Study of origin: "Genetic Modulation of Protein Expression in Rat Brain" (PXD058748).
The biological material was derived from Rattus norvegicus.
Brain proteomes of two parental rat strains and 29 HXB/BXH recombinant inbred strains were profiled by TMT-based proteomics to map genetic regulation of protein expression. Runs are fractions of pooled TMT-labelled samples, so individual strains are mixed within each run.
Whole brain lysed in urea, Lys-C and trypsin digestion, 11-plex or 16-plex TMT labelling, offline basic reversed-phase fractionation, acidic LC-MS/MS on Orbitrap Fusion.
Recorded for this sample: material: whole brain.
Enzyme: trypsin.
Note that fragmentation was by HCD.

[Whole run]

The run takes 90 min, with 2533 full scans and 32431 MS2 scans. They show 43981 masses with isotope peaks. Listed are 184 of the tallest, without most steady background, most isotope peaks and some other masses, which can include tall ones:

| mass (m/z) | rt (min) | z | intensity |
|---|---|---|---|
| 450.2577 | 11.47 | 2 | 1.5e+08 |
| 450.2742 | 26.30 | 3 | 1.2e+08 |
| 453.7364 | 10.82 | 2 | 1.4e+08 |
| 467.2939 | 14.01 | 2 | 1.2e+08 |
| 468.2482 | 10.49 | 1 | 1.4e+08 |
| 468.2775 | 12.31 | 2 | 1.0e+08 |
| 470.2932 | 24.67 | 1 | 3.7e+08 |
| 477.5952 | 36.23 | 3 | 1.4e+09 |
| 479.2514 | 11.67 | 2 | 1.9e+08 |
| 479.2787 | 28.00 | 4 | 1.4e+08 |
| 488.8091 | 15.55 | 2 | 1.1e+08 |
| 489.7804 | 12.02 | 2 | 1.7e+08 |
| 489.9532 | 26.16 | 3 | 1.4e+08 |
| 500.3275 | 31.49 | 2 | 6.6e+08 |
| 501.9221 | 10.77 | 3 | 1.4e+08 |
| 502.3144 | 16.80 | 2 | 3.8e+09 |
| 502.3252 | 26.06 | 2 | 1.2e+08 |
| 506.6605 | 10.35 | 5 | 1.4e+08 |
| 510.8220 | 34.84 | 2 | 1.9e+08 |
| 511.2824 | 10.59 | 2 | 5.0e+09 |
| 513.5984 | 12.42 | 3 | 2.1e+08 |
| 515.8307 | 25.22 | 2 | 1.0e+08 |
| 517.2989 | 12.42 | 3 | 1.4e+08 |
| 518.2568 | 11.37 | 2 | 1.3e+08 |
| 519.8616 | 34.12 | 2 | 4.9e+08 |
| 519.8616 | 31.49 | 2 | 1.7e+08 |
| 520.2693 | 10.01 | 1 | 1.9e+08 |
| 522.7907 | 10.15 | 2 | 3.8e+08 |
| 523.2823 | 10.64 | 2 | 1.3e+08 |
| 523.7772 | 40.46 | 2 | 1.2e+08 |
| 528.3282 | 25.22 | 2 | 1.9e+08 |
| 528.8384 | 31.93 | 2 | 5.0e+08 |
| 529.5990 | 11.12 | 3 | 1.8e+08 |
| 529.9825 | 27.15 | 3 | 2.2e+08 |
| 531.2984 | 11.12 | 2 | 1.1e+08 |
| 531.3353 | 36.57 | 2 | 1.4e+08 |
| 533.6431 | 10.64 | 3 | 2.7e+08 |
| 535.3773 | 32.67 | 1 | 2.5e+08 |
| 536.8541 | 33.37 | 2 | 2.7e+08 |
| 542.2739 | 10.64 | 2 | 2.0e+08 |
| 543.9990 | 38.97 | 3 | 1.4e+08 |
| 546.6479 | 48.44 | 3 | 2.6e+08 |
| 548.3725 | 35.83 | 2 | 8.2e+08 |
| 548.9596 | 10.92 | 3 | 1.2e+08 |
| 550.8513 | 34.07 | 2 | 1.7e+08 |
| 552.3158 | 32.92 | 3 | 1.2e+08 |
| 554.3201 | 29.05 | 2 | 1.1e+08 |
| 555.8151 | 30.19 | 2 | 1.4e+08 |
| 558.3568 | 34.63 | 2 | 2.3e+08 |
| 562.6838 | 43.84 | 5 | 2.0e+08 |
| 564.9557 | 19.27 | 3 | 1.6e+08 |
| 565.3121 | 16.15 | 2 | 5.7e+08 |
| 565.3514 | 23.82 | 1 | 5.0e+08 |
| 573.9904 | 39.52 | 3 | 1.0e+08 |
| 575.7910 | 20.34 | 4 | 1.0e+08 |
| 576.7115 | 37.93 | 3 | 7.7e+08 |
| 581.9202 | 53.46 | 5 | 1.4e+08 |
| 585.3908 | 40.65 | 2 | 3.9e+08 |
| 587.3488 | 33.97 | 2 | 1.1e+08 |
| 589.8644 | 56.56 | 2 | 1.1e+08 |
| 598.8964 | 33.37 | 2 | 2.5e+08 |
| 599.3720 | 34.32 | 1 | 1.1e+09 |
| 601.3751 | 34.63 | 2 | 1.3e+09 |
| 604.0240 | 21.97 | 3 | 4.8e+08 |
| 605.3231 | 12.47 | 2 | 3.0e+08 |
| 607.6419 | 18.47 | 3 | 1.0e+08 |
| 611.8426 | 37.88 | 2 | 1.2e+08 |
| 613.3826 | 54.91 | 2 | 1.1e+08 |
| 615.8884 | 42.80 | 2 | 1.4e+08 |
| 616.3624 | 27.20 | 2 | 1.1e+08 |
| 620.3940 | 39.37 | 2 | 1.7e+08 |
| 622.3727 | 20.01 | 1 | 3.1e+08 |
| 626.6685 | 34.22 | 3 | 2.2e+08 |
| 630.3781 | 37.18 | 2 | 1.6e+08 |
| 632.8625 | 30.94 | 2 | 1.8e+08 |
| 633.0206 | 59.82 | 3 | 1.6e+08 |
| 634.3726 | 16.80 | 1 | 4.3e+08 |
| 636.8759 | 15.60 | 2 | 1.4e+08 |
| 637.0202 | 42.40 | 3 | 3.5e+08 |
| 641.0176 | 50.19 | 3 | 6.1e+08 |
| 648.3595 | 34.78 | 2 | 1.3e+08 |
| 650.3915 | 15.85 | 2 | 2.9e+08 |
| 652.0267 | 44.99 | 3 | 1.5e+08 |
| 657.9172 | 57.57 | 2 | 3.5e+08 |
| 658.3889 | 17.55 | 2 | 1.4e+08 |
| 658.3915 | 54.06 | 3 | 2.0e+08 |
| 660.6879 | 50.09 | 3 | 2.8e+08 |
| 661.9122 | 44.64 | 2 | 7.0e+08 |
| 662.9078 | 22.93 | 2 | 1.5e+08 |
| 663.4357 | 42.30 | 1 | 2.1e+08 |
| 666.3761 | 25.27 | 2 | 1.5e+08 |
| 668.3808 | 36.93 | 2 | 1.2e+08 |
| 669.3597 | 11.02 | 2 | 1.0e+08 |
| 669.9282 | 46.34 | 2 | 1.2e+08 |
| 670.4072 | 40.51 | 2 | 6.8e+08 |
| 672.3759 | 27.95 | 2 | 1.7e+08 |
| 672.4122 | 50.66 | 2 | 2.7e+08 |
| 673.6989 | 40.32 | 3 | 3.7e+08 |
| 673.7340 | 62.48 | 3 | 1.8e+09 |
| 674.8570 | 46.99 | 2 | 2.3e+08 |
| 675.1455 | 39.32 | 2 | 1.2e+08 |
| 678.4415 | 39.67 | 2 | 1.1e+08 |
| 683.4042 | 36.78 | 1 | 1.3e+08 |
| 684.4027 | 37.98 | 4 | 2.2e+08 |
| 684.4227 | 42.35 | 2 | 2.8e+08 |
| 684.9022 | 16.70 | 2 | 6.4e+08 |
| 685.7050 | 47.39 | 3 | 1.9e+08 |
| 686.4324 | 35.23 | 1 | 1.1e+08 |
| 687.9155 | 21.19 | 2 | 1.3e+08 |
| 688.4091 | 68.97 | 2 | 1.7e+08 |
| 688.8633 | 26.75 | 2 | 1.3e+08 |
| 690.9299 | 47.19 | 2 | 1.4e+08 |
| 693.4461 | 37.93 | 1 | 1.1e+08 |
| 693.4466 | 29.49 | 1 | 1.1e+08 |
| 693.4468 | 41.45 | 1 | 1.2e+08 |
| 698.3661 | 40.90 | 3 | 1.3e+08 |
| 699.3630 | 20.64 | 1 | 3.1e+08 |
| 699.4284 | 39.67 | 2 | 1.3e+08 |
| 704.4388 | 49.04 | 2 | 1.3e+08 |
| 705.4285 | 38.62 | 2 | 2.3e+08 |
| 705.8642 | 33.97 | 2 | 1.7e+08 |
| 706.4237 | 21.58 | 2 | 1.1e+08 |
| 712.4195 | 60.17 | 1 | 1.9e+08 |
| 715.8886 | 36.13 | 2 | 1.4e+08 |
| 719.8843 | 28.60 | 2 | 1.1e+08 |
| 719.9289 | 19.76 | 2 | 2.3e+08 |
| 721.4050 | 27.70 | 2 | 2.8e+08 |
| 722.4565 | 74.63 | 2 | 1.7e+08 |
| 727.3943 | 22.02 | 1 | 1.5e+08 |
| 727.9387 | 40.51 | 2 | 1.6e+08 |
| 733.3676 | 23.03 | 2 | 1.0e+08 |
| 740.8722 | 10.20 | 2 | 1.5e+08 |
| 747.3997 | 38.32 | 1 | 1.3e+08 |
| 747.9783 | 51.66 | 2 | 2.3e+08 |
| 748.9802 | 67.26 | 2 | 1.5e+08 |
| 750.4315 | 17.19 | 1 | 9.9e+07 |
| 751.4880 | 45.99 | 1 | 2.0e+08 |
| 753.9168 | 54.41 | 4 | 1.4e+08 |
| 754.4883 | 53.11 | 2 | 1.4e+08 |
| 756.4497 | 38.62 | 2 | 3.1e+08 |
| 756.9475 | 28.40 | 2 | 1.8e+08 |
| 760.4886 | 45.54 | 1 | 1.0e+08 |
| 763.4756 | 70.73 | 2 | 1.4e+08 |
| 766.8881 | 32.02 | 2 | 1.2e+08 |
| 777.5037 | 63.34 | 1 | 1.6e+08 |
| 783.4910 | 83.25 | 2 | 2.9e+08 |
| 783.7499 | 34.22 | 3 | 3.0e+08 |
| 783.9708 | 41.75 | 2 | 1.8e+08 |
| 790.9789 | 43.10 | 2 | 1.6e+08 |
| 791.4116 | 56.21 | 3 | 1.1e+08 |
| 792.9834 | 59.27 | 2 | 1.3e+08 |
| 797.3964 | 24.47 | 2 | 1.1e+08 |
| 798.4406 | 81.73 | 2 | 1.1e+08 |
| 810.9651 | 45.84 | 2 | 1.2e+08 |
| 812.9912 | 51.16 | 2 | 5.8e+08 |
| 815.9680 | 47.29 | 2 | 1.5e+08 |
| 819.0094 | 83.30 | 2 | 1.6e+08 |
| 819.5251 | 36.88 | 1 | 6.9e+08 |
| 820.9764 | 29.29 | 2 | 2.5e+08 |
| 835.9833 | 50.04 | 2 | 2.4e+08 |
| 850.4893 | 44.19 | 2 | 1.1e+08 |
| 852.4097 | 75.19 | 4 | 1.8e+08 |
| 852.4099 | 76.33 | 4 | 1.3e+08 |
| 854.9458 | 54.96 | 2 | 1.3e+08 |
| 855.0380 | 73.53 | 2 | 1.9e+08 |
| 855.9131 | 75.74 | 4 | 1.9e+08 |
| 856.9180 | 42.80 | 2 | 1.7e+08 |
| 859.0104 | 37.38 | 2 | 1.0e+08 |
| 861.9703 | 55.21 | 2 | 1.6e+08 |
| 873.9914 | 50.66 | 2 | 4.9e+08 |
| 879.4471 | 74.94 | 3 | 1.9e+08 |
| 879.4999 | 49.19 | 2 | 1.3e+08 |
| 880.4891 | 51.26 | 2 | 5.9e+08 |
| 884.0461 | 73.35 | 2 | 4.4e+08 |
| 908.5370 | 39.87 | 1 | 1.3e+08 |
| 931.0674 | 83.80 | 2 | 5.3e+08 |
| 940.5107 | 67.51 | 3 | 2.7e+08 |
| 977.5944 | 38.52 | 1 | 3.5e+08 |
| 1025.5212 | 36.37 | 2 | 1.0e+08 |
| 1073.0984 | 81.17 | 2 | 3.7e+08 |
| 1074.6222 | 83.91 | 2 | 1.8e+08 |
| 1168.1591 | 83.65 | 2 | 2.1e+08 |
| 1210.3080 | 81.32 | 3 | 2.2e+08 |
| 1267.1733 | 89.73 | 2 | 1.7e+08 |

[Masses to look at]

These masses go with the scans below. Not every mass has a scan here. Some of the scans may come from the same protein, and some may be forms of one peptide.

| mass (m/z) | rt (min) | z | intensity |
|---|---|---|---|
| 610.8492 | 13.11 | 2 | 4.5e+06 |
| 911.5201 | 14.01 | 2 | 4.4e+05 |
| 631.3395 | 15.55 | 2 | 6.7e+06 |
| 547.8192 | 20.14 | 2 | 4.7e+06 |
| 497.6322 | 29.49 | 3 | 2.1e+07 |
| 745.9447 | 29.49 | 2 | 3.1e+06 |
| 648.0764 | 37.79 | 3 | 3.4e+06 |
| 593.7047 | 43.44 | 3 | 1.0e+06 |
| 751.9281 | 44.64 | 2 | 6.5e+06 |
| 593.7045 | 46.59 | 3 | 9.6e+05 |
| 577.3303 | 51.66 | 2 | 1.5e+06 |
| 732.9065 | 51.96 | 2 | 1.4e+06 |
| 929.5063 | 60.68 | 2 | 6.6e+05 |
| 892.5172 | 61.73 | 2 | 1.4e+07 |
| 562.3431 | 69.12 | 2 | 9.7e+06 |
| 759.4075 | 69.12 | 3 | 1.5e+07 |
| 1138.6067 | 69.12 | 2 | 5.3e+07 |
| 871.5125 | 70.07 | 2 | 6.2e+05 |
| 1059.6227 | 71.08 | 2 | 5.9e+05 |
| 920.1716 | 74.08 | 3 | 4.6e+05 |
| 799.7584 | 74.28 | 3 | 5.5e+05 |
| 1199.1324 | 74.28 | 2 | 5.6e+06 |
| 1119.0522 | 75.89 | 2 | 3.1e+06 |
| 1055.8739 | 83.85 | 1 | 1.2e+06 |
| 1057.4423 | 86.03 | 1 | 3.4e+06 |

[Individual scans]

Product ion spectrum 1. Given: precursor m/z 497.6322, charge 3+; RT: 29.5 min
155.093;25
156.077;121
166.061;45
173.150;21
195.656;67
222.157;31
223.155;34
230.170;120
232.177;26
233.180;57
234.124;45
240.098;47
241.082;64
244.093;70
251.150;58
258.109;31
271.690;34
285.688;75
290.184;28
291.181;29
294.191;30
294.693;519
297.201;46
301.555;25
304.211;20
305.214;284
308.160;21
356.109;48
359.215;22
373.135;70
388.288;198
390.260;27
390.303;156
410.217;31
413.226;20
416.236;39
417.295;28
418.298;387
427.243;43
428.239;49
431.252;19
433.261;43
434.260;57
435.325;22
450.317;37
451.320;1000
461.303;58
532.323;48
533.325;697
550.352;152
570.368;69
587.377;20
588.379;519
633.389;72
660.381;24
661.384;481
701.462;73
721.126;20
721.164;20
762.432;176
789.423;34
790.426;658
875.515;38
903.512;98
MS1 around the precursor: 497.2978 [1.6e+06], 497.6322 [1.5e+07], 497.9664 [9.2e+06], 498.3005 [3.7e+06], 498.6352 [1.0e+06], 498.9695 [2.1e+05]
Ion assignments: 223.155 [int(IH-CO)], 240.098 [int(QE-H2O)], 244.093 [int(DQ)], 251.150 [int(IH)], 258.109 [int(QE)], 294.693 [y2 2+], 305.214 [cleaved tag], 373.135 [int(DQE)], 390.303 [a1], 418.298 [b1], 451.320 [y1], 533.325 [b2], 570.368 [y2-H2O], 588.379 [y2], 633.389 [a3], 661.384 [b3], 701.462 [y3], 762.432 [a4], 790.426 [b4], 875.515 [a5], 903.512 [b5]
Proposed peptide: (tmtpro)-IDQEIHK(tmtpro)
Probability correct: 99%

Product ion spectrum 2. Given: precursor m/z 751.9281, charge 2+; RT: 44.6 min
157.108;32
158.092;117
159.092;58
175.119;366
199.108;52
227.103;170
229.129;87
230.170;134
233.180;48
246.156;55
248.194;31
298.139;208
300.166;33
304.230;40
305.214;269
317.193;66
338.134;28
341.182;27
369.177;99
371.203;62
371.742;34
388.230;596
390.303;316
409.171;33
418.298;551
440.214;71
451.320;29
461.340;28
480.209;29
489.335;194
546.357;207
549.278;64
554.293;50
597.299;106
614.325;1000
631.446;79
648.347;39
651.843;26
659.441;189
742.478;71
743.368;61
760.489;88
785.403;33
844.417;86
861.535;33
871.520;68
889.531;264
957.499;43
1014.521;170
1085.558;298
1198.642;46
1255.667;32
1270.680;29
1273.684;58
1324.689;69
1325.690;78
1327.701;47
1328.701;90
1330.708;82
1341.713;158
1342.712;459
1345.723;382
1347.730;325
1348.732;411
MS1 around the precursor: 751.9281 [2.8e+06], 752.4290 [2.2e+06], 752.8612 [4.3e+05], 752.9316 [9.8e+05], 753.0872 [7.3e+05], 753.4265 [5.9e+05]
Ion assignments: 157.108 [y1-H2O], 158.092 [y1-NH3], 175.119 [y1], 199.108 [int(EP-CO)], 227.103 [int(EP)], 229.129 [y2-NH3], 246.156 [y2], 298.139 [int(PEA)], 300.166 [y3-NH3], 305.214 [cleaved tag], 317.193 [y3], 369.177 [int(PEAA)], 371.203 [y4-NH3], 388.230 [y4], 390.303 [a1], 418.298 [b1], 440.214 [int(PEAAA)], 461.340 [a2], 489.335 [b2], 546.357 [b3], 597.299 [y6-NH3], 614.325 [y6], 631.446 [a4], 659.441 [b4], 742.478 [b5-H2O], 743.368 [y7], 760.489 [b5], 844.417 [y8], 861.535 [a6], 871.520 [b6-H2O], 889.531 [b6], 957.499 [y9], 1014.521 [y10], 1085.558 [y11]
Proposed peptide: (tmtpro)-LAGLTEPEAAAR
Probability correct: 99%

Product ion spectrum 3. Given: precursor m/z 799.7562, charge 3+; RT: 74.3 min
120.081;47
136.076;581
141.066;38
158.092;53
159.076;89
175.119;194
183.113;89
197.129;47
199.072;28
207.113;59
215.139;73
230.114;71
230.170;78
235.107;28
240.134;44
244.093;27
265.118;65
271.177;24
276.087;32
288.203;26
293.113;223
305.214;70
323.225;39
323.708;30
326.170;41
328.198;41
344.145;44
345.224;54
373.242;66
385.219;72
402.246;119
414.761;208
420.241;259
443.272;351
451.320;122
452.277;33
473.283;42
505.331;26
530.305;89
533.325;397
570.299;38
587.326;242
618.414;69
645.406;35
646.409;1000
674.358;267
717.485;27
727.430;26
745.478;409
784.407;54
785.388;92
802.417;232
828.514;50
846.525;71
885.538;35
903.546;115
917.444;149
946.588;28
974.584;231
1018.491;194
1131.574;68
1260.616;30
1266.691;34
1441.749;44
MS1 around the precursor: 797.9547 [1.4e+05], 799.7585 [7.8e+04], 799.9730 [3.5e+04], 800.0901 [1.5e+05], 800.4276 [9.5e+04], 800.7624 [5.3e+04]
Ion assignments: 136.076 [immonium Y], 141.066 [int(TG-H2O)], 158.092 [y1-NH3], 159.076 [int(TG)], 175.119 [y1], 197.129 [int(IT-H2O)], 207.113 [int(AY-CO)], 215.139 [int(IT)], 230.114 [int(TGA)], 235.107 [int(AY)], 244.093 [int(DQ)], 265.118 [int(YE-CO)], 271.177 [y2-NH3], 288.203 [y2], 293.113 [int(YE)], 305.214 [cleaved tag], 328.198 [y3-NH3], 345.224 [y3], 385.219 [y4-NH3], 402.246 [y4], 420.241 [b1], 473.283 [y5], 505.331 [a2], 530.305 [y6], 533.325 [b2], 570.299 [y7-NH3], 587.326 [y7], 618.414 [a3], 646.409 [b3], 674.358 [y8], 717.485 [a4], 745.478 [b4], 784.407 [y9-H2O], 785.388 [y9-NH3], 802.417 [y9], 828.514 [b5-H2O], 846.525 [b5], 885.538 [b6-H2O], 903.546 [b6], 917.444 [y10], 946.588 [a7], 974.584 [b7], 1018.491 [y11], 1131.574 [y12], 1260.616 [y13], 1266.691 [b9]
Proposed peptide: (tmtpro)-DLLVTGAYEITDQSGGAGGLR
Probability correct: 99%

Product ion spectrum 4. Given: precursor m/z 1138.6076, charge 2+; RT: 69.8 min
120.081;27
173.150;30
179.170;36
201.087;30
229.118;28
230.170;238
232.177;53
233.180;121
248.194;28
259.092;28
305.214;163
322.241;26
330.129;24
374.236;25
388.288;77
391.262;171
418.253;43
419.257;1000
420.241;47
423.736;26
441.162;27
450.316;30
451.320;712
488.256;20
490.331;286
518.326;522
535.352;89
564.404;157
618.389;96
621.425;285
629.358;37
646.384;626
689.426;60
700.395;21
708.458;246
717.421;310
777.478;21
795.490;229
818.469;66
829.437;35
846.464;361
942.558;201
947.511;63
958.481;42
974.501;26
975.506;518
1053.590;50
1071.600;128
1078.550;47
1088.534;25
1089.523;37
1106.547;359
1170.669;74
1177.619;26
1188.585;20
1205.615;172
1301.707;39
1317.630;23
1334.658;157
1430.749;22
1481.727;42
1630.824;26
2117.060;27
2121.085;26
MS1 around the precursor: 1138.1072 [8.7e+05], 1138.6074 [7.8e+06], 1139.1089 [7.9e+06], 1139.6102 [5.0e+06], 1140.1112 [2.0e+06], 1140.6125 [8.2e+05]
Ion assignments: 120.081 [immonium F], 201.087 [int(AE)], 229.118 [int(VE)], 259.092 [int(EE)], 305.214 [cleaved tag], 330.129 [int(AEE)], 391.262 [a1], 419.257 [b1], 451.320 [y1], 490.331 [a2], 518.326 [b2], 564.404 [y2], 618.389 [a3], 621.425 [y3], 629.358 [b3-NH3], 646.384 [b3], 689.426 [a4], 700.395 [b4-NH3], 708.458 [y4], 717.421 [b4], 777.478 [y5-H2O], 795.490 [y5], 818.469 [a5], 829.437 [b5-NH3], 846.464 [b5], 942.558 [y6], 947.511 [a6], 958.481 [b6-NH3], 975.506 [b6], 1053.590 [y7-H2O], 1071.600 [y7], 1078.550 [a7], 1088.534 [b7-H2O], 1089.523 [b7-NH3], 1106.547 [b7], 1170.669 [y8], 1177.619 [a8], 1188.585 [b8-NH3], 1205.615 [b8], 1301.707 [y9], 1317.630 [b9-NH3], 1334.658 [b9], 1430.749 [y10], 1481.727 [b10], 1630.824 [y12]
Proposed peptide: (tmtpro)-NVQAEEMVEFSSGLK(tmtpro)
Probability correct: 99%

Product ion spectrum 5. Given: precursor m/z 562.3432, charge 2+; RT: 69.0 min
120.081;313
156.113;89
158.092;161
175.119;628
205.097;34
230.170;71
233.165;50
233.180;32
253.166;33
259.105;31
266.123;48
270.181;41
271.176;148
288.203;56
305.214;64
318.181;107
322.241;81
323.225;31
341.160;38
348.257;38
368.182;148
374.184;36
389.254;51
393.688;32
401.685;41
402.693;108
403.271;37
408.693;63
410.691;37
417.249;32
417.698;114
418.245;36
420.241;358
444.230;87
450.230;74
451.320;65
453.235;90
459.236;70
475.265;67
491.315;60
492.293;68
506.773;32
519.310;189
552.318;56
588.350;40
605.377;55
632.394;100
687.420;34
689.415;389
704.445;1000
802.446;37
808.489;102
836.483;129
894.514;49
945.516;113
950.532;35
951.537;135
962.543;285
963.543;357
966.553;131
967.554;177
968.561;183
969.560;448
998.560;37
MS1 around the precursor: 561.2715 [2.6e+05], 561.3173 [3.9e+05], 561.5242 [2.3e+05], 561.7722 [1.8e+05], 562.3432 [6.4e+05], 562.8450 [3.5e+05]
Ion assignments: 120.081 [immonium F], 158.092 [y1-NH3], 175.119 [y1], 205.097 [int(GF)], 270.181 [int(VLG)], 271.176 [y2-NH3], 288.203 [y2], 305.214 [cleaved tag], 318.181 [int(LGF)], 417.249 [int(VLGF)], 418.245 [y3-NH3], 420.241 [b1], 475.265 [y4-NH3], 491.315 [a2], 492.293 [y4], 519.310 [b2], 588.350 [y5-NH3], 605.377 [y5], 632.394 [b3], 687.420 [y6-NH3], 689.415 [b4], 704.445 [y6], 808.489 [a5], 836.483 [b5]
Proposed peptide: (tmtpro)-DVLGFLR
Probability correct: 99%

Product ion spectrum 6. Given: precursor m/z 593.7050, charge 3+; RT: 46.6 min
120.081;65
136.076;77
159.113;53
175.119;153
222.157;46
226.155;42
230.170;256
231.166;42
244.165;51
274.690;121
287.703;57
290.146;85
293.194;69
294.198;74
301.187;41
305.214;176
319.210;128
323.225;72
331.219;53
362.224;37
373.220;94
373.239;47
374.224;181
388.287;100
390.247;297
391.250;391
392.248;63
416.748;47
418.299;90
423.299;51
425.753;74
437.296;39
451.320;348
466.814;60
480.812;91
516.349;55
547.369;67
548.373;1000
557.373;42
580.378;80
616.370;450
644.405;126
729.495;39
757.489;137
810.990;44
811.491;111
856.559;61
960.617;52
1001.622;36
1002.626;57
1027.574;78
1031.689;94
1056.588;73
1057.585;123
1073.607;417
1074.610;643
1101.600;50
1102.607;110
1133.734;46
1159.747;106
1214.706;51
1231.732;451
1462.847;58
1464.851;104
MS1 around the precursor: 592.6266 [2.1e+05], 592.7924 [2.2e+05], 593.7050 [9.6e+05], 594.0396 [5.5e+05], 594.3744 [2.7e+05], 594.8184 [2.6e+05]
Ion assignments: 274.690 [y2 2+], 287.703 [b2 2+], 305.214 [cleaved tag], 331.219 [b3 2+], 418.299 [b1], 437.296 [b5 2+], 451.320 [y1], 480.812 [b6 2+], 548.373 [y2], 557.373 [b2-NH3], 616.370 [b9 2+], 644.405 [b3-NH3], 757.489 [b4-NH3], 856.559 [b5-NH3], 960.617 [b6], 1214.706 [b9-NH3], 1231.732 [b9]
Proposed peptide: (tmtpro)-LRSIVSVGDPK(tmtpro)
Probability correct: 99%

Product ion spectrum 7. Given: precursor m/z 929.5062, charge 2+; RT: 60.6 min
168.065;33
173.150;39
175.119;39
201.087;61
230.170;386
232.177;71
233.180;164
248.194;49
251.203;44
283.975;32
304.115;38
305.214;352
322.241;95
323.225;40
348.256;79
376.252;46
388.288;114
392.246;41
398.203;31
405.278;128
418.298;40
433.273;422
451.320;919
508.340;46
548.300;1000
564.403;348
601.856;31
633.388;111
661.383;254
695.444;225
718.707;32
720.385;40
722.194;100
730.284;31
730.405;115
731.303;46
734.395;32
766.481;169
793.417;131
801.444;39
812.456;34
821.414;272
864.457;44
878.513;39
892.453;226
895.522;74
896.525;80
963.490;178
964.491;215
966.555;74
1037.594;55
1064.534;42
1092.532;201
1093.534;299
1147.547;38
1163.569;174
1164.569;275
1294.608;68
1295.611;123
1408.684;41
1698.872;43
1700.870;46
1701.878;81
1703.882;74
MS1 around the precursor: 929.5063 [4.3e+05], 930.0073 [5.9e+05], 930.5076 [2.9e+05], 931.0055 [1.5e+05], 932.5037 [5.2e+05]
Ion assignments: 201.087 [int(AE)], 305.214 [cleaved tag], 405.278 [a1], 433.273 [b1], 451.320 [y1], 548.300 [b2], 564.403 [y2], 633.388 [a3], 661.383 [b3], 695.444 [y3], 766.481 [y4], 793.417 [a4], 821.414 [b4], 864.457 [a5], 892.453 [b5], 895.522 [y5], 896.525 [y5 iso1], 963.490 [b6], 964.491 [b6 iso1], 966.555 [y6], 1037.594 [y7], 1064.534 [a7], 1092.532 [b7], 1163.569 [b8], 1294.608 [b9]
Proposed peptide: (tmtpro)-QDLC(cam)AAEAMIK(tmtpro)
Probability correct: 99%

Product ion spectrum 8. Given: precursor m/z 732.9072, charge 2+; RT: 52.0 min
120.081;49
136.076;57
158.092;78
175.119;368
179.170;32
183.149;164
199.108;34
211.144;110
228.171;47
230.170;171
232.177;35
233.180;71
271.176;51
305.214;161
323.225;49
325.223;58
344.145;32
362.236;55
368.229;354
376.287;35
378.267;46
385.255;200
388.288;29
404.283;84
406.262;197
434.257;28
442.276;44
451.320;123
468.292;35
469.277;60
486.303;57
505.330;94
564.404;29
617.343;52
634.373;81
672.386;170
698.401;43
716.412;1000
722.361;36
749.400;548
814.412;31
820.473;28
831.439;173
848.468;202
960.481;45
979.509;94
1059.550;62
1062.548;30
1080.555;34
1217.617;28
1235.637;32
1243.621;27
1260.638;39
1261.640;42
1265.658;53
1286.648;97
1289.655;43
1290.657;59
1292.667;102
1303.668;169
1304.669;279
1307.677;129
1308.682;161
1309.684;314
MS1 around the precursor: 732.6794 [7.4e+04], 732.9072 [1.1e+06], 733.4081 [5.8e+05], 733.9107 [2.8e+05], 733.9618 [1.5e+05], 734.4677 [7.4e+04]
Ion assignments: 158.092 [y1-NH3], 175.119 [y1], 183.149 [int(PL-CO)], 199.108 [int(TP)], 211.144 [int(PL)], 271.176 [y2-NH3], 305.214 [cleaved tag], 344.145 [int(VED)], 368.229 [y3-NH3], 378.267 [a1], 385.255 [y3], 406.262 [b1], 468.292 [y4-H2O], 469.277 [y4-NH3], 486.303 [y4], 505.330 [b2], 617.343 [y5], 634.373 [b3], 698.401 [y6-H2O], 716.412 [y6], 749.400 [b4], 814.412 [y7-NH3], 820.473 [a5], 831.439 [y7], 848.468 [b5], 960.481 [y8], 979.509 [b6], 1059.550 [y9], 1062.548 [b7-H2O], 1080.555 [b7]
Proposed peptide: (tmtpro)-TVEDVMTPLR
Probability correct: 99%

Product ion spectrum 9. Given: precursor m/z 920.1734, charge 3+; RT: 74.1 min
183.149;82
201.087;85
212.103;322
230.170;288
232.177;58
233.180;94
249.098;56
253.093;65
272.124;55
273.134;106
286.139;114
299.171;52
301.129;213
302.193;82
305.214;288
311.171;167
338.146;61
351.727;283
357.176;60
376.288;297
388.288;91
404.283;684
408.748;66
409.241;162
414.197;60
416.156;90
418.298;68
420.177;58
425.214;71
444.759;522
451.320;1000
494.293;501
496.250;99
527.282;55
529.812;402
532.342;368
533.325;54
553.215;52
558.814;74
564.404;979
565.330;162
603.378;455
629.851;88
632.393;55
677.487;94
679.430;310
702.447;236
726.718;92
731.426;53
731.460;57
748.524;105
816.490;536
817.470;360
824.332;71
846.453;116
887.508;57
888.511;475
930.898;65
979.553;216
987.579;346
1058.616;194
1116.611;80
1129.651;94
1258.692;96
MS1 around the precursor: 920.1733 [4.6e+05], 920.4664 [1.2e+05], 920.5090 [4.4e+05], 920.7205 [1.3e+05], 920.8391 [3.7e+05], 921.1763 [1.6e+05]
Ion assignments: 201.087 [int(AE)], 253.093 [int(HD)], 272.124 [int(AAE)], 273.134 [int(HY-CO)], 286.139 [int(AVD)], 299.171 [int(QAV)], 301.129 [int(HY)], 305.214 [cleaved tag], 338.146 [int(AEH)], 357.176 [int(AVDA)], 376.288 [a1], 404.283 [b1], 408.748 [y4 2+], 414.197 [int(QAVD)], 416.156 [int(YHD)], 451.320 [y1], 532.342 [b2], 553.215 [int(HYHD)], 558.814 [y6 2+], 564.404 [y2], 603.378 [b3], 679.430 [y3], 702.447 [b4], 816.490 [y4], 817.470 [b5], 888.511 [b6], 979.553 [y5], 987.579 [b7], 1058.616 [b8], 1116.611 [y6], 1129.651 [b9], 1258.692 [b10]
Proposed peptide: (tmtpro)-VQAVDAVAAELAAEHYHDIK(tmtpro)
Probability correct: 99%

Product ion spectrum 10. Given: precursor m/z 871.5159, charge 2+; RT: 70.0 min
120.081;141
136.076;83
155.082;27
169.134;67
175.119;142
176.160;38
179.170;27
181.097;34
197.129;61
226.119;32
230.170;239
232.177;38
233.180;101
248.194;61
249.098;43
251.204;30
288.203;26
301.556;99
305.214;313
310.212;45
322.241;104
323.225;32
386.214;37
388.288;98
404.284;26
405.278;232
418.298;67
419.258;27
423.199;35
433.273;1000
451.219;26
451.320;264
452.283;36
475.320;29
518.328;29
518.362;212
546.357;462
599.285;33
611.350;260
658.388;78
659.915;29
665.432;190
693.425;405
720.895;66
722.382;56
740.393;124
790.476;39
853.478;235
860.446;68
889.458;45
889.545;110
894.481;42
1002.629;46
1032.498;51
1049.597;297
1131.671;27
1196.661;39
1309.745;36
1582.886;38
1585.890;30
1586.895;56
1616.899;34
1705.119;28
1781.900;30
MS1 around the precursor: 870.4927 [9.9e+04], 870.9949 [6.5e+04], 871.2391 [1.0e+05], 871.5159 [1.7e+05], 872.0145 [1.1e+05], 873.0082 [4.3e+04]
Ion assignments: 120.081 [immonium F], 169.134 [int(PV-CO)], 197.129 [int(PV)], 305.214 [cleaved tag], 310.212 [int(PVL)], 405.278 [a1], 433.273 [b1], 451.320 [y1], 518.362 [a2], 546.357 [b2], 599.285 [int(PVLEC(cam))], 611.350 [y2], 665.432 [a3], 693.425 [b3], 722.382 [y3-H2O], 740.393 [y3], 790.476 [b4], 853.478 [y4], 889.545 [b5], 1002.629 [b6], 1049.597 [y6], 1131.671 [b7], 1196.661 [y7], 1309.745 [y8]
Proposed peptide: (tmtpro)-QIFPVLEC(cam)K(tmtpro)
Probability correct: 99%

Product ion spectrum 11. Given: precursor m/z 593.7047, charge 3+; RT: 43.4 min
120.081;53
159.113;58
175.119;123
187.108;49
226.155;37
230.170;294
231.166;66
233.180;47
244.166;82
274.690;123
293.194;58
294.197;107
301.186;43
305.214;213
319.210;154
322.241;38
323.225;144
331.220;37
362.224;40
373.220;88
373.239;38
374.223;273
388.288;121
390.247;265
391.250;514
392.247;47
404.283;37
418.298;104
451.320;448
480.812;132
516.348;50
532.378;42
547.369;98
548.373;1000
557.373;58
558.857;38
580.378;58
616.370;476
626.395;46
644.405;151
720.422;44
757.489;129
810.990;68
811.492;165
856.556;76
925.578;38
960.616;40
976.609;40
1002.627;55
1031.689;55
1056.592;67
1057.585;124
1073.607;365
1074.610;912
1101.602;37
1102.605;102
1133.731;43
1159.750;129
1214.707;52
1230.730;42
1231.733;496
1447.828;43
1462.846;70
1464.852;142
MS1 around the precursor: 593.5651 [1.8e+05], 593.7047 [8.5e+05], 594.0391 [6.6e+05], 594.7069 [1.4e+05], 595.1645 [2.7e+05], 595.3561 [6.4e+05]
Same precursor as scan 6, but 3 min earlier. The peaks in common include that scan's b3 2+, b6, b6 2+, b9, b9 2+, y1, y2 and y2 2+.
Ion assignments: 274.690 [y2 2+], 305.214 [cleaved tag], 331.220 [b3 2+], 418.298 [b1], 451.320 [y1], 480.812 [b6 2+], 548.373 [y2], 557.373 [b2-NH3], 558.857 [b8 2+], 616.370 [b9 2+], 644.405 [b3-NH3], 720.422 [y4], 757.489 [b4-NH3], 856.556 [b5-NH3], 960.616 [b6], 1214.707 [b9-NH3], 1231.733 [b9]
Proposed peptide: (tmtpro)-LRSIVSVGDPK(tmtpro)
Probability correct: 99%

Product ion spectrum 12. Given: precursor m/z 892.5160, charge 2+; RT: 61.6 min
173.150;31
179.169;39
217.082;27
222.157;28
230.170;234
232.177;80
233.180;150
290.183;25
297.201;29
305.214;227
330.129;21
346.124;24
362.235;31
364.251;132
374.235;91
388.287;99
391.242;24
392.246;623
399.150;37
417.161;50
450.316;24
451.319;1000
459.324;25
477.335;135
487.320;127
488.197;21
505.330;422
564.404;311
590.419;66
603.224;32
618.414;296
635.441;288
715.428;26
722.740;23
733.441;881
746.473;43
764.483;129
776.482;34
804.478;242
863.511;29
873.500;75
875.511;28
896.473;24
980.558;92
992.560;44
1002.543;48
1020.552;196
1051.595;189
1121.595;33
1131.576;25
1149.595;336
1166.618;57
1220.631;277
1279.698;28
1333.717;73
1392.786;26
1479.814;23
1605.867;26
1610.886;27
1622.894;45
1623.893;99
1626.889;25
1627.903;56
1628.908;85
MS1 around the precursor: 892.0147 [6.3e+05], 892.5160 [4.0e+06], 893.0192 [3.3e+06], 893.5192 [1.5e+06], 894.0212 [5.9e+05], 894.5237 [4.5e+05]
Ion assignments: 217.082 [int(SE)], 305.214 [cleaved tag], 330.129 [int(EEA)], 346.124 [int(SEE)], 364.251 [a1], 392.246 [b1], 417.161 [int(ASEE)], 451.319 [y1], 477.335 [a2], 487.320 [b2-H2O], 505.330 [b2], 564.404 [y2], 590.419 [a3], 618.414 [b3], 635.441 [y3], 715.428 [b4-H2O], 733.441 [b4], 746.473 [y4-H2O], 764.483 [y4], 776.482 [a5], 804.478 [b5], 873.500 [b6-H2O], 875.511 [y5-H2O], 980.558 [y6], 992.560 [a7], 1002.543 [b7-H2O], 1020.552 [b7], 1051.595 [y7], 1121.595 [a8], 1131.576 [b8-H2O], 1149.595 [b8], 1166.618 [y8], 1220.631 [b9], 1279.698 [y9], 1333.717 [b10], 1392.786 [y10]
Proposed peptide: (tmtpro)-SLLDASEEAIK(tmtpro)
Probability correct: 99%

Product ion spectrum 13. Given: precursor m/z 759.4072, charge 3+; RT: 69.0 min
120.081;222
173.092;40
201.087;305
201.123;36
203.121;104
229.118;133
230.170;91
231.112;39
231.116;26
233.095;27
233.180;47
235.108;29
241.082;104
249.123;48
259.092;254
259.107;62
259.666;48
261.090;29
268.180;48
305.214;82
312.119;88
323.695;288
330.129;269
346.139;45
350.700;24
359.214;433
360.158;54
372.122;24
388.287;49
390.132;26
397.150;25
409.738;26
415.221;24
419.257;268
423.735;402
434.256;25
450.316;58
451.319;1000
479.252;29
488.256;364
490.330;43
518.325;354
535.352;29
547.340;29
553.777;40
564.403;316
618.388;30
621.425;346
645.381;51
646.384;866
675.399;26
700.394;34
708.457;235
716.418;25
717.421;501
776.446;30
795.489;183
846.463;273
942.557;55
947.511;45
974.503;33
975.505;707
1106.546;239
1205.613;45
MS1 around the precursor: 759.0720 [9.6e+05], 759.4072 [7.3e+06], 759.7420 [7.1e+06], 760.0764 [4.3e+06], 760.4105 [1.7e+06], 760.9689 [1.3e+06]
The same neutral mass as scan 4, at another charge. Shared peaks include that scan's b7, b8, y1, y2, y3, y4, y5 and y6.
Ion assignments: 120.081 [immonium F], 173.092 [int(AE-CO)], 201.087 [int(AE)], 201.123 [int(VE-CO)], 203.121 [int(MV-CO)], 229.118 [int(VE)], 231.116 [int(MV)], 233.095 [int(EM-CO)], 235.108 [int(FS)], 241.082 [int(EE-H2O)], 259.092 [int(EE)], 261.090 [int(EM)], 305.214 [cleaved tag], 312.119 [int(AEE-H2O)], 330.129 [int(AEE)], 360.158 [int(EMV)], 372.122 [int(EEM-H2O)], 390.132 [int(EEM)], 419.257 [b1], 451.319 [y1], 490.330 [a2], 518.325 [b2], 564.403 [y2], 618.388 [a3], 621.425 [y3], 646.384 [b3], 700.394 [b4-NH3], 708.457 [y4], 717.421 [b4], 795.489 [y5], 846.463 [b5], 942.557 [y6], 947.511 [a6], 975.505 [b6], 1106.546 [b7], 1205.613 [b8]
Proposed peptide: (tmtpro)-NVQAEEMVEFSSGLK(tmtpro)
Probability correct: 99%

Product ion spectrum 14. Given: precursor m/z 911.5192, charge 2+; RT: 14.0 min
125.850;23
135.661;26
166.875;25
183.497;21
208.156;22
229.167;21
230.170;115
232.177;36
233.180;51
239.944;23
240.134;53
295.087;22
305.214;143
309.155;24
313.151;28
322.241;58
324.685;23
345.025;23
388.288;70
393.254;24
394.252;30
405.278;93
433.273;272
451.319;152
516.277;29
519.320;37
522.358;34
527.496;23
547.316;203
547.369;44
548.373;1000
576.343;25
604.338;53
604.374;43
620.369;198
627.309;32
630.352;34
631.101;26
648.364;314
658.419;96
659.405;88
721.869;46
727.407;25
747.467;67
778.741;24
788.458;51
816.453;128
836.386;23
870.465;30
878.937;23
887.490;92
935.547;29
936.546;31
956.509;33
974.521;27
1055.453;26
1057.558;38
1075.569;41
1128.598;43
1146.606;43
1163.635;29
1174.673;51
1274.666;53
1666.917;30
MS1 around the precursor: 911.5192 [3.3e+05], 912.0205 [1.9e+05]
Ion assignments: 240.134 [int(PAA)], 305.214 [cleaved tag], 313.151 [int(NTP)], 405.278 [a1], 433.273 [b1], 451.319 [y1], 519.320 [a2], 547.316 [b2], 548.373 [y2], 620.369 [a3], 630.352 [b3-H2O], 648.364 [b3], 658.419 [y3-H2O], 659.405 [y3-NH3], 727.407 [b4-H2O], 747.467 [y4], 788.458 [a5], 816.453 [b5], 870.465 [b6-NH3], 887.490 [b6], 935.547 [y6], 936.546 [y6 iso1], 956.509 [b7-H2O], 974.521 [b7], 1057.558 [b8-H2O], 1075.569 [b8], 1128.598 [b9-H2O], 1146.606 [b9], 1174.673 [y9], 1274.666 [b10]
Proposed peptide: (tmtpro)-QNTPAASTAQPK(tmtpro)
Probability correct: 99%

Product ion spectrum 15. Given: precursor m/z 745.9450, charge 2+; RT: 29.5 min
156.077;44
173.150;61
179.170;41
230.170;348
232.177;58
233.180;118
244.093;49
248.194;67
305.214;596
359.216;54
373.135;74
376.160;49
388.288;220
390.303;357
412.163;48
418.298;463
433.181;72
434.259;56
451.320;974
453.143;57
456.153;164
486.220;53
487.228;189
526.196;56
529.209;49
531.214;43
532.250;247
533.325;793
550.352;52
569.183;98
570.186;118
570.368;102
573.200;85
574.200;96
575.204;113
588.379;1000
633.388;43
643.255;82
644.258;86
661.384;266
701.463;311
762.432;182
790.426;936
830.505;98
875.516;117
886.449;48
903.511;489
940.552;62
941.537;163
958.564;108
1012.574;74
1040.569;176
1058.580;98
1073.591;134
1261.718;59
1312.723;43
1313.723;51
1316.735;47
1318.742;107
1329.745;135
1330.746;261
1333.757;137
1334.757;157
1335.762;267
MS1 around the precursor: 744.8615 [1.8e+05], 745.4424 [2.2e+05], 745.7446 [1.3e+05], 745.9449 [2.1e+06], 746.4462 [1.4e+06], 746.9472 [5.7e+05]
Same neutral mass as scan 1, in a different charge state and at about the same time. Recurring here: that scan's b1, b2, b3, b4, b5, y1, y2 and y3.
Ion assignments: 244.093 [int(DQ)], 305.214 [cleaved tag], 373.135 [int(DQE)], 390.303 [a1], 418.298 [b1], 451.320 [y1], 486.220 [int(DQEI)], 533.325 [b2], 570.368 [y2-H2O], 588.379 [y2], 633.388 [a3], 661.384 [b3], 701.463 [y3], 762.432 [a4], 790.426 [b4], 830.505 [y4], 875.516 [a5], 903.511 [b5], 940.552 [y5-H2O], 941.537 [y5-NH3], 958.564 [y5], 1012.574 [a6], 1040.569 [b6], 1073.591 [y6]
Proposed peptide: (tmtpro)-IDQEIHK(tmtpro)
Probability correct: 99%

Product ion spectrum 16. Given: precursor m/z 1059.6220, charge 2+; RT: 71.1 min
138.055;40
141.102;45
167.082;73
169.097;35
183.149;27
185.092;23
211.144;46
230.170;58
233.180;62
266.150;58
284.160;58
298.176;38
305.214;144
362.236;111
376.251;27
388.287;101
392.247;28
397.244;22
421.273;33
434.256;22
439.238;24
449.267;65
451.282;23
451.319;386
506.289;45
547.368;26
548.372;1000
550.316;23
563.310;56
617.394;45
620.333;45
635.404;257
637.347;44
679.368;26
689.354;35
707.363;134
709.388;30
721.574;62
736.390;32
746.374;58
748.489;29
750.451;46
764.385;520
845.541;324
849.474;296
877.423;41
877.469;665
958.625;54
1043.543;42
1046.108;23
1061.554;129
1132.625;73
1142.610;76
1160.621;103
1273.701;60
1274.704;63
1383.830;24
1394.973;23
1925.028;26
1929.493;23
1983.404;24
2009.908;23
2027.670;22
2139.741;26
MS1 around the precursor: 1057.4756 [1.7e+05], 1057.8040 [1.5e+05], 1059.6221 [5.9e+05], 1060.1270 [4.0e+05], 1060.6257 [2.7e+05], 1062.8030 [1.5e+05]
Ion assignments: 167.082 [int(PS-H2O)], 183.149 [int(LP-CO)], 185.092 [int(PS)], 211.144 [int(LP)], 266.150 [int(PSV-H2O)], 284.160 [int(PSV)], 298.176 [int(LPS)], 305.214 [cleaved tag], 362.236 [b1], 397.244 [int(LPSV)], 421.273 [a2], 449.267 [b2], 451.319 [y1], 506.289 [b3], 548.372 [y2], 563.310 [b4], 617.394 [y3-H2O], 620.333 [b5], 635.404 [y3], 679.368 [a6], 689.354 [b6-H2O], 707.363 [b6], 736.390 [a7], 746.374 [b7-H2O], 748.489 [y4], 764.385 [b7], 845.541 [y5], 849.474 [a8], 877.469 [b8], 958.625 [y6], 1043.543 [b10-H2O], 1061.554 [b10], 1132.625 [a11], 1142.610 [b11-H2O], 1160.621 [b11], 1273.701 [b12], 1274.704 [b12 iso1]
Proposed peptide: (tmtpro)-GSGGGSGLPSVLPLSPK(tmtpro)
Probability correct: 99%

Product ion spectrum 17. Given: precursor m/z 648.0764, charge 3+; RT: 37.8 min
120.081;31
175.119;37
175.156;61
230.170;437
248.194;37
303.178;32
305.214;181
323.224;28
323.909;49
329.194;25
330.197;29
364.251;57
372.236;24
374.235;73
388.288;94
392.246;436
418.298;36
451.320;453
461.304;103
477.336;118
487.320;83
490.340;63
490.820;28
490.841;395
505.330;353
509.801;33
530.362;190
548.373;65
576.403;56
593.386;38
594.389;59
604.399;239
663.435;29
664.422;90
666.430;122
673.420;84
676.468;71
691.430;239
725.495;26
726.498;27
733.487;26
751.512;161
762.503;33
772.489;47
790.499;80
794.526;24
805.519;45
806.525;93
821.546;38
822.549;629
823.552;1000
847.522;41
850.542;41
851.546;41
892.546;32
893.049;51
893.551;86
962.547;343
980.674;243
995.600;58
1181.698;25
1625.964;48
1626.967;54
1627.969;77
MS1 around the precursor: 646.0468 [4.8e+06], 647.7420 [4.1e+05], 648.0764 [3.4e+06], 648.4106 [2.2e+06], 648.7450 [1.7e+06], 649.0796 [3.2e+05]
Ion assignments: 305.214 [cleaved tag], 364.251 [a1], 392.246 [b1], 451.320 [y1], 477.336 [a2], 487.320 [b2-H2O], 490.841 [y3 2+], 505.330 [b2], 530.362 [int(PK(tmtpro))], 576.403 [a3], 604.399 [b3], 663.435 [a4], 673.420 [b4-H2O], 691.430 [b4], 762.503 [a5], 772.489 [b5-H2O], 790.499 [b5], 847.522 [b6], 962.547 [b7], 980.674 [y3]
Proposed peptide: (tmtpro)-SIVSVGDPK(tmtpro)K(tmtpro)
Probability correct: 99%

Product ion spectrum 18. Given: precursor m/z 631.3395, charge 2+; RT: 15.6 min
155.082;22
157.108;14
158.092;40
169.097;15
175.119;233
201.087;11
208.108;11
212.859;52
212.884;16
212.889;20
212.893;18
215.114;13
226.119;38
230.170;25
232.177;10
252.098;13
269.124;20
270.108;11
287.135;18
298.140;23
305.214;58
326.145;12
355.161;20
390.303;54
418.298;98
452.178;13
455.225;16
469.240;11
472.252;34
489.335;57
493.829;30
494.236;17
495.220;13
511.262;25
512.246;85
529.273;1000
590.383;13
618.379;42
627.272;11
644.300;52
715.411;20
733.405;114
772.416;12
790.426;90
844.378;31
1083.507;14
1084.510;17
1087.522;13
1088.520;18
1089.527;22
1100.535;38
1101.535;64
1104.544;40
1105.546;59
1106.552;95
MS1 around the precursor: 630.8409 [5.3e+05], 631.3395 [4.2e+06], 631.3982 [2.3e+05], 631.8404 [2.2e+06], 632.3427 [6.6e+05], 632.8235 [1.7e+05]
Ion assignments: 155.082 [int(GP)], 157.108 [y1-H2O], 158.092 [y1-NH3], 169.097 [int(PA)], 175.119 [y1], 201.087 [int(AE)], 226.119 [int(GPA)], 270.108 [int(DGP)], 287.135 [y2-NH3], 298.140 [int(PAE)], 305.214 [cleaved tag], 355.161 [int(GPAE)], 390.303 [a1], 418.298 [b1], 455.225 [y4-NH3], 472.252 [y4], 489.335 [b2], 511.262 [y5-H2O], 512.246 [y5-NH3], 529.273 [y5], 590.383 [a3], 618.379 [b3], 627.272 [y6-NH3], 644.300 [y6], 733.405 [b4], 772.416 [b5-H2O], 790.426 [b5], 844.378 [y8]
Proposed peptide: (tmtpro)-LAEDGPAER
Probability correct: 99%

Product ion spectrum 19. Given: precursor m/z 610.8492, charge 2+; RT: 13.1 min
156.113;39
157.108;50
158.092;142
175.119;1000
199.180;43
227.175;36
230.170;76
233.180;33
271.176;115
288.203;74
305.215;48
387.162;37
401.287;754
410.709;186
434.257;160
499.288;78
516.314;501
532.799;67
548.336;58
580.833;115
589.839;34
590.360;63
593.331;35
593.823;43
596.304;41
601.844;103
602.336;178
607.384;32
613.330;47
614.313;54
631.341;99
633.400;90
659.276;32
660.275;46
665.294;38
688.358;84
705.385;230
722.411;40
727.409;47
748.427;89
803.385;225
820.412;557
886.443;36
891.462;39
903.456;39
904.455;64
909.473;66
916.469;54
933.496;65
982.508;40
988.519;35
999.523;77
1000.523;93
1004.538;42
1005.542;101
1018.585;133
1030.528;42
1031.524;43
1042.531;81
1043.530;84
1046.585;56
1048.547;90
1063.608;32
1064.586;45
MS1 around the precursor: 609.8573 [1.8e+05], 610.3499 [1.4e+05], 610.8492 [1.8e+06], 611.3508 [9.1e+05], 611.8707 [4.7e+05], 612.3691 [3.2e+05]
Ion assignments: 157.108 [y1-H2O], 158.092 [y1-NH3], 175.119 [y1], 199.180 [int(IL-CO)], 227.175 [int(IL)], 271.176 [y2-NH3], 288.203 [y2], 305.215 [cleaved tag], 387.162 [int(RDD)], 401.287 [y3], 410.709 [b4 2+], 434.257 [b1], 499.288 [y4-NH3], 516.314 [y4], 590.360 [b2], 601.844 [prec-H2O 2+], 602.336 [prec-NH3 2+], 613.330 [y5-H2O], 614.313 [y5-NH3], 631.341 [y5], 688.358 [b3-NH3], 705.385 [b3], 803.385 [b4-NH3], 820.412 [b4], 916.469 [b5-NH3], 933.496 [b5], 1018.585 [a6], 1046.585 [b6]
Proposed peptide: (tmtpro)-ERDDILR
Probability correct: 98%

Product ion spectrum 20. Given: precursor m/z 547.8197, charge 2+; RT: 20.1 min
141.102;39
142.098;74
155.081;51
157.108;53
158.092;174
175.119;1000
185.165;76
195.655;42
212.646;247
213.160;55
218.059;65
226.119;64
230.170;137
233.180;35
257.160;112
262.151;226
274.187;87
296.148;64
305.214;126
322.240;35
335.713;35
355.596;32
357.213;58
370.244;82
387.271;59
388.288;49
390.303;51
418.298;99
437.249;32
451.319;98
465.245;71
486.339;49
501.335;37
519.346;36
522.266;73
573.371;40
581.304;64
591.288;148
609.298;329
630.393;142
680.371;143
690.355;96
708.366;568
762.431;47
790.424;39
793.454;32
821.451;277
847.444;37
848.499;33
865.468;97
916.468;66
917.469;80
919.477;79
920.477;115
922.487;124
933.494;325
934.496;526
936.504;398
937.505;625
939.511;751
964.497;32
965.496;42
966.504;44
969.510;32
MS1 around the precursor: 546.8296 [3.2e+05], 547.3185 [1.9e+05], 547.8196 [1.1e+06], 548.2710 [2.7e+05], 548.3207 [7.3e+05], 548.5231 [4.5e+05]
Ion assignments: 157.108 [y1-H2O], 158.092 [y1-NH3], 175.119 [y1], 257.160 [y2-NH3], 274.187 [y2], 305.214 [cleaved tag], 357.213 [int(GSVL)], 370.244 [y3-NH3], 387.271 [y3], 437.249 [a1], 465.245 [b1], 486.339 [y4], 522.266 [b2], 573.371 [y5], 581.304 [a3], 591.288 [b3-H2O], 609.298 [b3], 630.393 [y6], 680.371 [a4], 690.355 [b4-H2O], 708.366 [b4], 793.454 [a5], 821.451 [b5]
Proposed peptide: (tmtpro)-C(cam)GSVLVR
Probability correct: 99%

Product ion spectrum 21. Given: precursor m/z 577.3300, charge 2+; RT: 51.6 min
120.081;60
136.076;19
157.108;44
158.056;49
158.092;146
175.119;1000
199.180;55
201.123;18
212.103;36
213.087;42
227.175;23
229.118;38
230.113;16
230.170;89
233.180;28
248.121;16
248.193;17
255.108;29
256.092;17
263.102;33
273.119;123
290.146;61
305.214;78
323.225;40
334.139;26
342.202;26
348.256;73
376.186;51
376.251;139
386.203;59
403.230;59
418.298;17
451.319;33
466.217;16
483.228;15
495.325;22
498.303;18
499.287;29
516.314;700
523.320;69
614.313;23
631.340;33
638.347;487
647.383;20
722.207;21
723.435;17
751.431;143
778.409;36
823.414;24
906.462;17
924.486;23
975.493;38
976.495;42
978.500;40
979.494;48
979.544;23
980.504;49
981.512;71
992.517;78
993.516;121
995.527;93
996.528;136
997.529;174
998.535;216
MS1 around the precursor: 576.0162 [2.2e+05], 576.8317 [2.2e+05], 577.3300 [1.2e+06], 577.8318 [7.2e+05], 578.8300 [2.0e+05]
Ion assignments: 120.081 [immonium F], 157.108 [y1-H2O], 158.092 [y1-NH3], 175.119 [y1], 199.180 [int(II-CO)], 201.123 [int(DI-CO)], 227.175 [int(II)], 229.118 [int(DI)], 263.102 [int(FD)], 273.119 [y2-NH3], 290.146 [y2], 305.214 [cleaved tag], 342.202 [int(DII)], 348.256 [a1], 376.186 [int(FDI)], 376.251 [b1], 386.203 [y3-NH3], 403.230 [y3], 495.325 [a2], 498.303 [y4-H2O], 499.287 [y4-NH3], 516.314 [y4], 523.320 [b2], 614.313 [y5-NH3], 631.340 [y5], 638.347 [b3], 723.435 [a4], 751.431 [b4], 778.409 [y6], 979.544 [b6]
Proposed peptide: (tmtpro)-AFDIIDR
Probability correct: 99%

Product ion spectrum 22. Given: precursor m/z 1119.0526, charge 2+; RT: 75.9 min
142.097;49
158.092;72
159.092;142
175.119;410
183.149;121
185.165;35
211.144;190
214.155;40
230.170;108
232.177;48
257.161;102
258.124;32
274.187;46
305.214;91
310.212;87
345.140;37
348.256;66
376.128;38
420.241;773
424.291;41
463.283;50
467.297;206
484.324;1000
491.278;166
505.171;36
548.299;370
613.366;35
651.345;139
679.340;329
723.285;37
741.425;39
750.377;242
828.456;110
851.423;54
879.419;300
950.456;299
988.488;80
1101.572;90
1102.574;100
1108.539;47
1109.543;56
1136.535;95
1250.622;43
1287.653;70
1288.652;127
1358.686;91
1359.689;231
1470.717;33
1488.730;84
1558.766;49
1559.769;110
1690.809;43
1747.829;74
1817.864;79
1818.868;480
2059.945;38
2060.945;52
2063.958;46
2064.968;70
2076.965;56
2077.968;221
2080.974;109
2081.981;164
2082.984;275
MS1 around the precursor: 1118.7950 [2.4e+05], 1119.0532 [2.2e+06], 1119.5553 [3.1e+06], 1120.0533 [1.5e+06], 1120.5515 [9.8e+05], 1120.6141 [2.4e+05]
Ion assignments: 158.092 [y1-NH3], 159.092 [immonium W], 175.119 [y1], 183.149 [int(PL-CO)], 211.144 [int(PL)], 257.161 [y2-NH3], 258.124 [int(AW)], 274.187 [y2], 305.214 [cleaved tag], 310.212 [int(PLV)], 345.140 [int(SQE)], 376.128 [int(C(cam)SQ)], 420.241 [b1], 463.283 [a2], 467.297 [y4-NH3], 484.324 [y4], 491.278 [b2], 505.171 [int(C(cam)SQE)], 548.299 [b3], 613.366 [y5], 651.345 [a4], 679.340 [b4], 741.425 [y6], 750.377 [b5], 828.456 [y7], 851.423 [a6], 879.419 [b6], 950.456 [b7], 988.488 [y8], 1101.572 [y9], 1102.574 [y9 iso1], 1108.539 [a8], 1109.543 [a8 iso1], 1136.535 [b8], 1287.653 [y10], 1358.686 [y11], 1558.766 [y13], 1817.864 [y16]
Proposed peptide: (tmtpro)-DAGMAEAWLC(cam)SQEPLVR
Probability correct: 99%

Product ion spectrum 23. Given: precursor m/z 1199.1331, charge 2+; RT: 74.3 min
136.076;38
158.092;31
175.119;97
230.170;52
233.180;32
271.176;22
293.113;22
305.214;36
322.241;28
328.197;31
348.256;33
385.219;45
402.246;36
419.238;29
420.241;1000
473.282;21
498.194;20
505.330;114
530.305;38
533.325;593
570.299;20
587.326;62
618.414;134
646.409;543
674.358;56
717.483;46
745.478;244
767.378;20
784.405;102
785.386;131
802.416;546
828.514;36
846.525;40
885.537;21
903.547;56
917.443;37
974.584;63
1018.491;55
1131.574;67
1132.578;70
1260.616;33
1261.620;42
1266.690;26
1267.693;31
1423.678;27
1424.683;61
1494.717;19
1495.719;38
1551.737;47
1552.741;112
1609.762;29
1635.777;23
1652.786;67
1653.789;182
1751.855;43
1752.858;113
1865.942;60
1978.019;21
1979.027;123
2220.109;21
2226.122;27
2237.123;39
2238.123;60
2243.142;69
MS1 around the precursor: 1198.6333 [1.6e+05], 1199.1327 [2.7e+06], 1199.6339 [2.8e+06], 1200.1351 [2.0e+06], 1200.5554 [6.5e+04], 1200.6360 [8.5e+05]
Same neutral mass as scan 3, in a different charge state and at about the same time. Shared peaks include scan 3's y6, y7, y8, y9, y10, y11, y12 and y13.
Ion assignments: 136.076 [immonium Y], 158.092 [y1-NH3], 175.119 [y1], 271.176 [y2-NH3], 293.113 [int(YE)], 305.214 [cleaved tag], 328.197 [y3-NH3], 385.219 [y4-NH3], 402.246 [y4], 420.241 [b1], 473.282 [y5], 505.330 [a2], 530.305 [y6], 533.325 [b2], 570.299 [y7-NH3], 587.326 [y7], 618.414 [a3], 646.409 [b3], 674.358 [y8], 717.483 [a4], 745.478 [b4], 784.405 [y9-H2O], 785.386 [y9-NH3], 802.416 [y9], 828.514 [b5-H2O], 846.525 [b5], 885.537 [b6-H2O], 903.547 [b6], 917.443 [y10], 974.584 [b7], 1018.491 [y11], 1131.574 [y12], 1132.578 [y12 iso1], 1260.616 [y13], 1261.620 [y13 iso1], 1266.690 [b9], 1267.693 [b9 iso1], 1423.678 [y14], 1494.717 [y15], 1551.737 [y16], 1652.786 [y17], 1751.855 [y18], 1978.019 [y20]
Proposed peptide: (tmtpro)-DLLVTGAYEITDQSGGAGGLR
Probability correct: 99%

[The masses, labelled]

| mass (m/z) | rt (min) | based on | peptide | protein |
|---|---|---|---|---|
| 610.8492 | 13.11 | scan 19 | (tmtpro)-ERDDILR | Vcl |
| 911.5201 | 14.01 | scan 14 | (tmtpro)-QNTPAASTAQPK(tmtpro) | Cc2d1a |
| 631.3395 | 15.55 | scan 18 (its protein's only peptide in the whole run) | (tmtpro)-LAEDGPAER | Magi1 (rests on one peptide) |
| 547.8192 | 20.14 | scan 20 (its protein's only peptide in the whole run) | (tmtpro)-C(cam)GSVLVR | Rps2 (rests on one peptide) |
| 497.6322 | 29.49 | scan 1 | (tmtpro)-IDQEIHK(tmtpro) | Cntnap2 |
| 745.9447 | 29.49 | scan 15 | (tmtpro)-IDQEIHK(tmtpro) | Cntnap2 |
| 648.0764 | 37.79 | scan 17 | (tmtpro)-SIVSVGDPK(tmtpro)K(tmtpro) | Pak1 (or a close relative) |
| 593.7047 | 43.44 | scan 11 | (tmtpro)-LRSIVSVGDPK(tmtpro) | Pak1 (or a close relative) |
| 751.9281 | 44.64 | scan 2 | (tmtpro)-LAGLTEPEAAAR | Kcnc3 |
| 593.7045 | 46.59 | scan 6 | (tmtpro)-LRSIVSVGDPK(tmtpro) | Pak1 (or a close relative) |
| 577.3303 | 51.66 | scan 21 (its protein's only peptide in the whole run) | (tmtpro)-AFDIIDR | Nup93 (rests on one peptide) |
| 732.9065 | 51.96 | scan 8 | (tmtpro)-TVEDVMTPLR | Cnnm2 |
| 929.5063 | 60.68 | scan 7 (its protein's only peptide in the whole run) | (tmtpro)-QDLC(cam)AAEAMIK(tmtpro) | Crppa (rests on one peptide) |
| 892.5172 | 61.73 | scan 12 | (tmtpro)-SLLDASEEAIK(tmtpro) | Vcl |
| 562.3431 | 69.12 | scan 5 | (tmtpro)-DVLGFLR | Kcnc3 (or a close relative) |
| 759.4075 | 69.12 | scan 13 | (tmtpro)-NVQAEEMVEFSSGLK(tmtpro) | Atp5f1a |
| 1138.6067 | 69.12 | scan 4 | (tmtpro)-NVQAEEMVEFSSGLK(tmtpro) | Atp5f1a |
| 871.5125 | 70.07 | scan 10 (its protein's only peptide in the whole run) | (tmtpro)-QIFPVLEC(cam)K(tmtpro) | Supv3l1 (rests on one peptide) |
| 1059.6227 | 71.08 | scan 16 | (tmtpro)-GSGGGSGLPSVLPLSPK(tmtpro) | Kcnc3 |
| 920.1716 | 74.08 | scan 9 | (tmtpro)-VQAVDAVAAELAAEHYHDIK(tmtpro) | Sptbn2 |
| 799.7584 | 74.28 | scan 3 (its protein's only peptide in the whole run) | (tmtpro)-DLLVTGAYEITDQSGGAGGLR | Tmed10 (rests on one peptide) |
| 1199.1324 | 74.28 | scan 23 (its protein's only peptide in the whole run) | (tmtpro)-DLLVTGAYEITDQSGGAGGLR | Tmed10 (rests on one peptide) |
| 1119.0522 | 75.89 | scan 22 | (tmtpro)-DAGMAEAWLC(cam)SQEPLVR | Sptbn2 |
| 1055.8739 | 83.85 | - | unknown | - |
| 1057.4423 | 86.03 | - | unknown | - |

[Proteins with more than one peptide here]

- Scans 2, 5 and 16: 3 peptides of Potassium voltage-gated channel subfamily C member 3 (Kcnc3, A0ABK0LG30). These scans cover residues 116-127, 409-415 and 758-774 of its 802 residues. 1 of the peptides could also come from a close relative.
- Scans 6, 11 and 17: 2 peptides of Serine/threonine-protein kinase PAK 1 (Pak1, P35465). These scans cover residues 256-267 of its 544 residues. Each could also come from a close relative.
- Scans 9 and 22: 2 peptides of Spectrin beta chain, non-erythrocytic 2 (Sptbn2, Q9QWN8). These scans cover residues 481-500 and 2021-2037 of its 2388 residues.
- Scans 12 and 19: 2 peptides of Vinculin (Vcl, P85972). These scans cover residues 427-433 and 721-731 of its 1066 residues.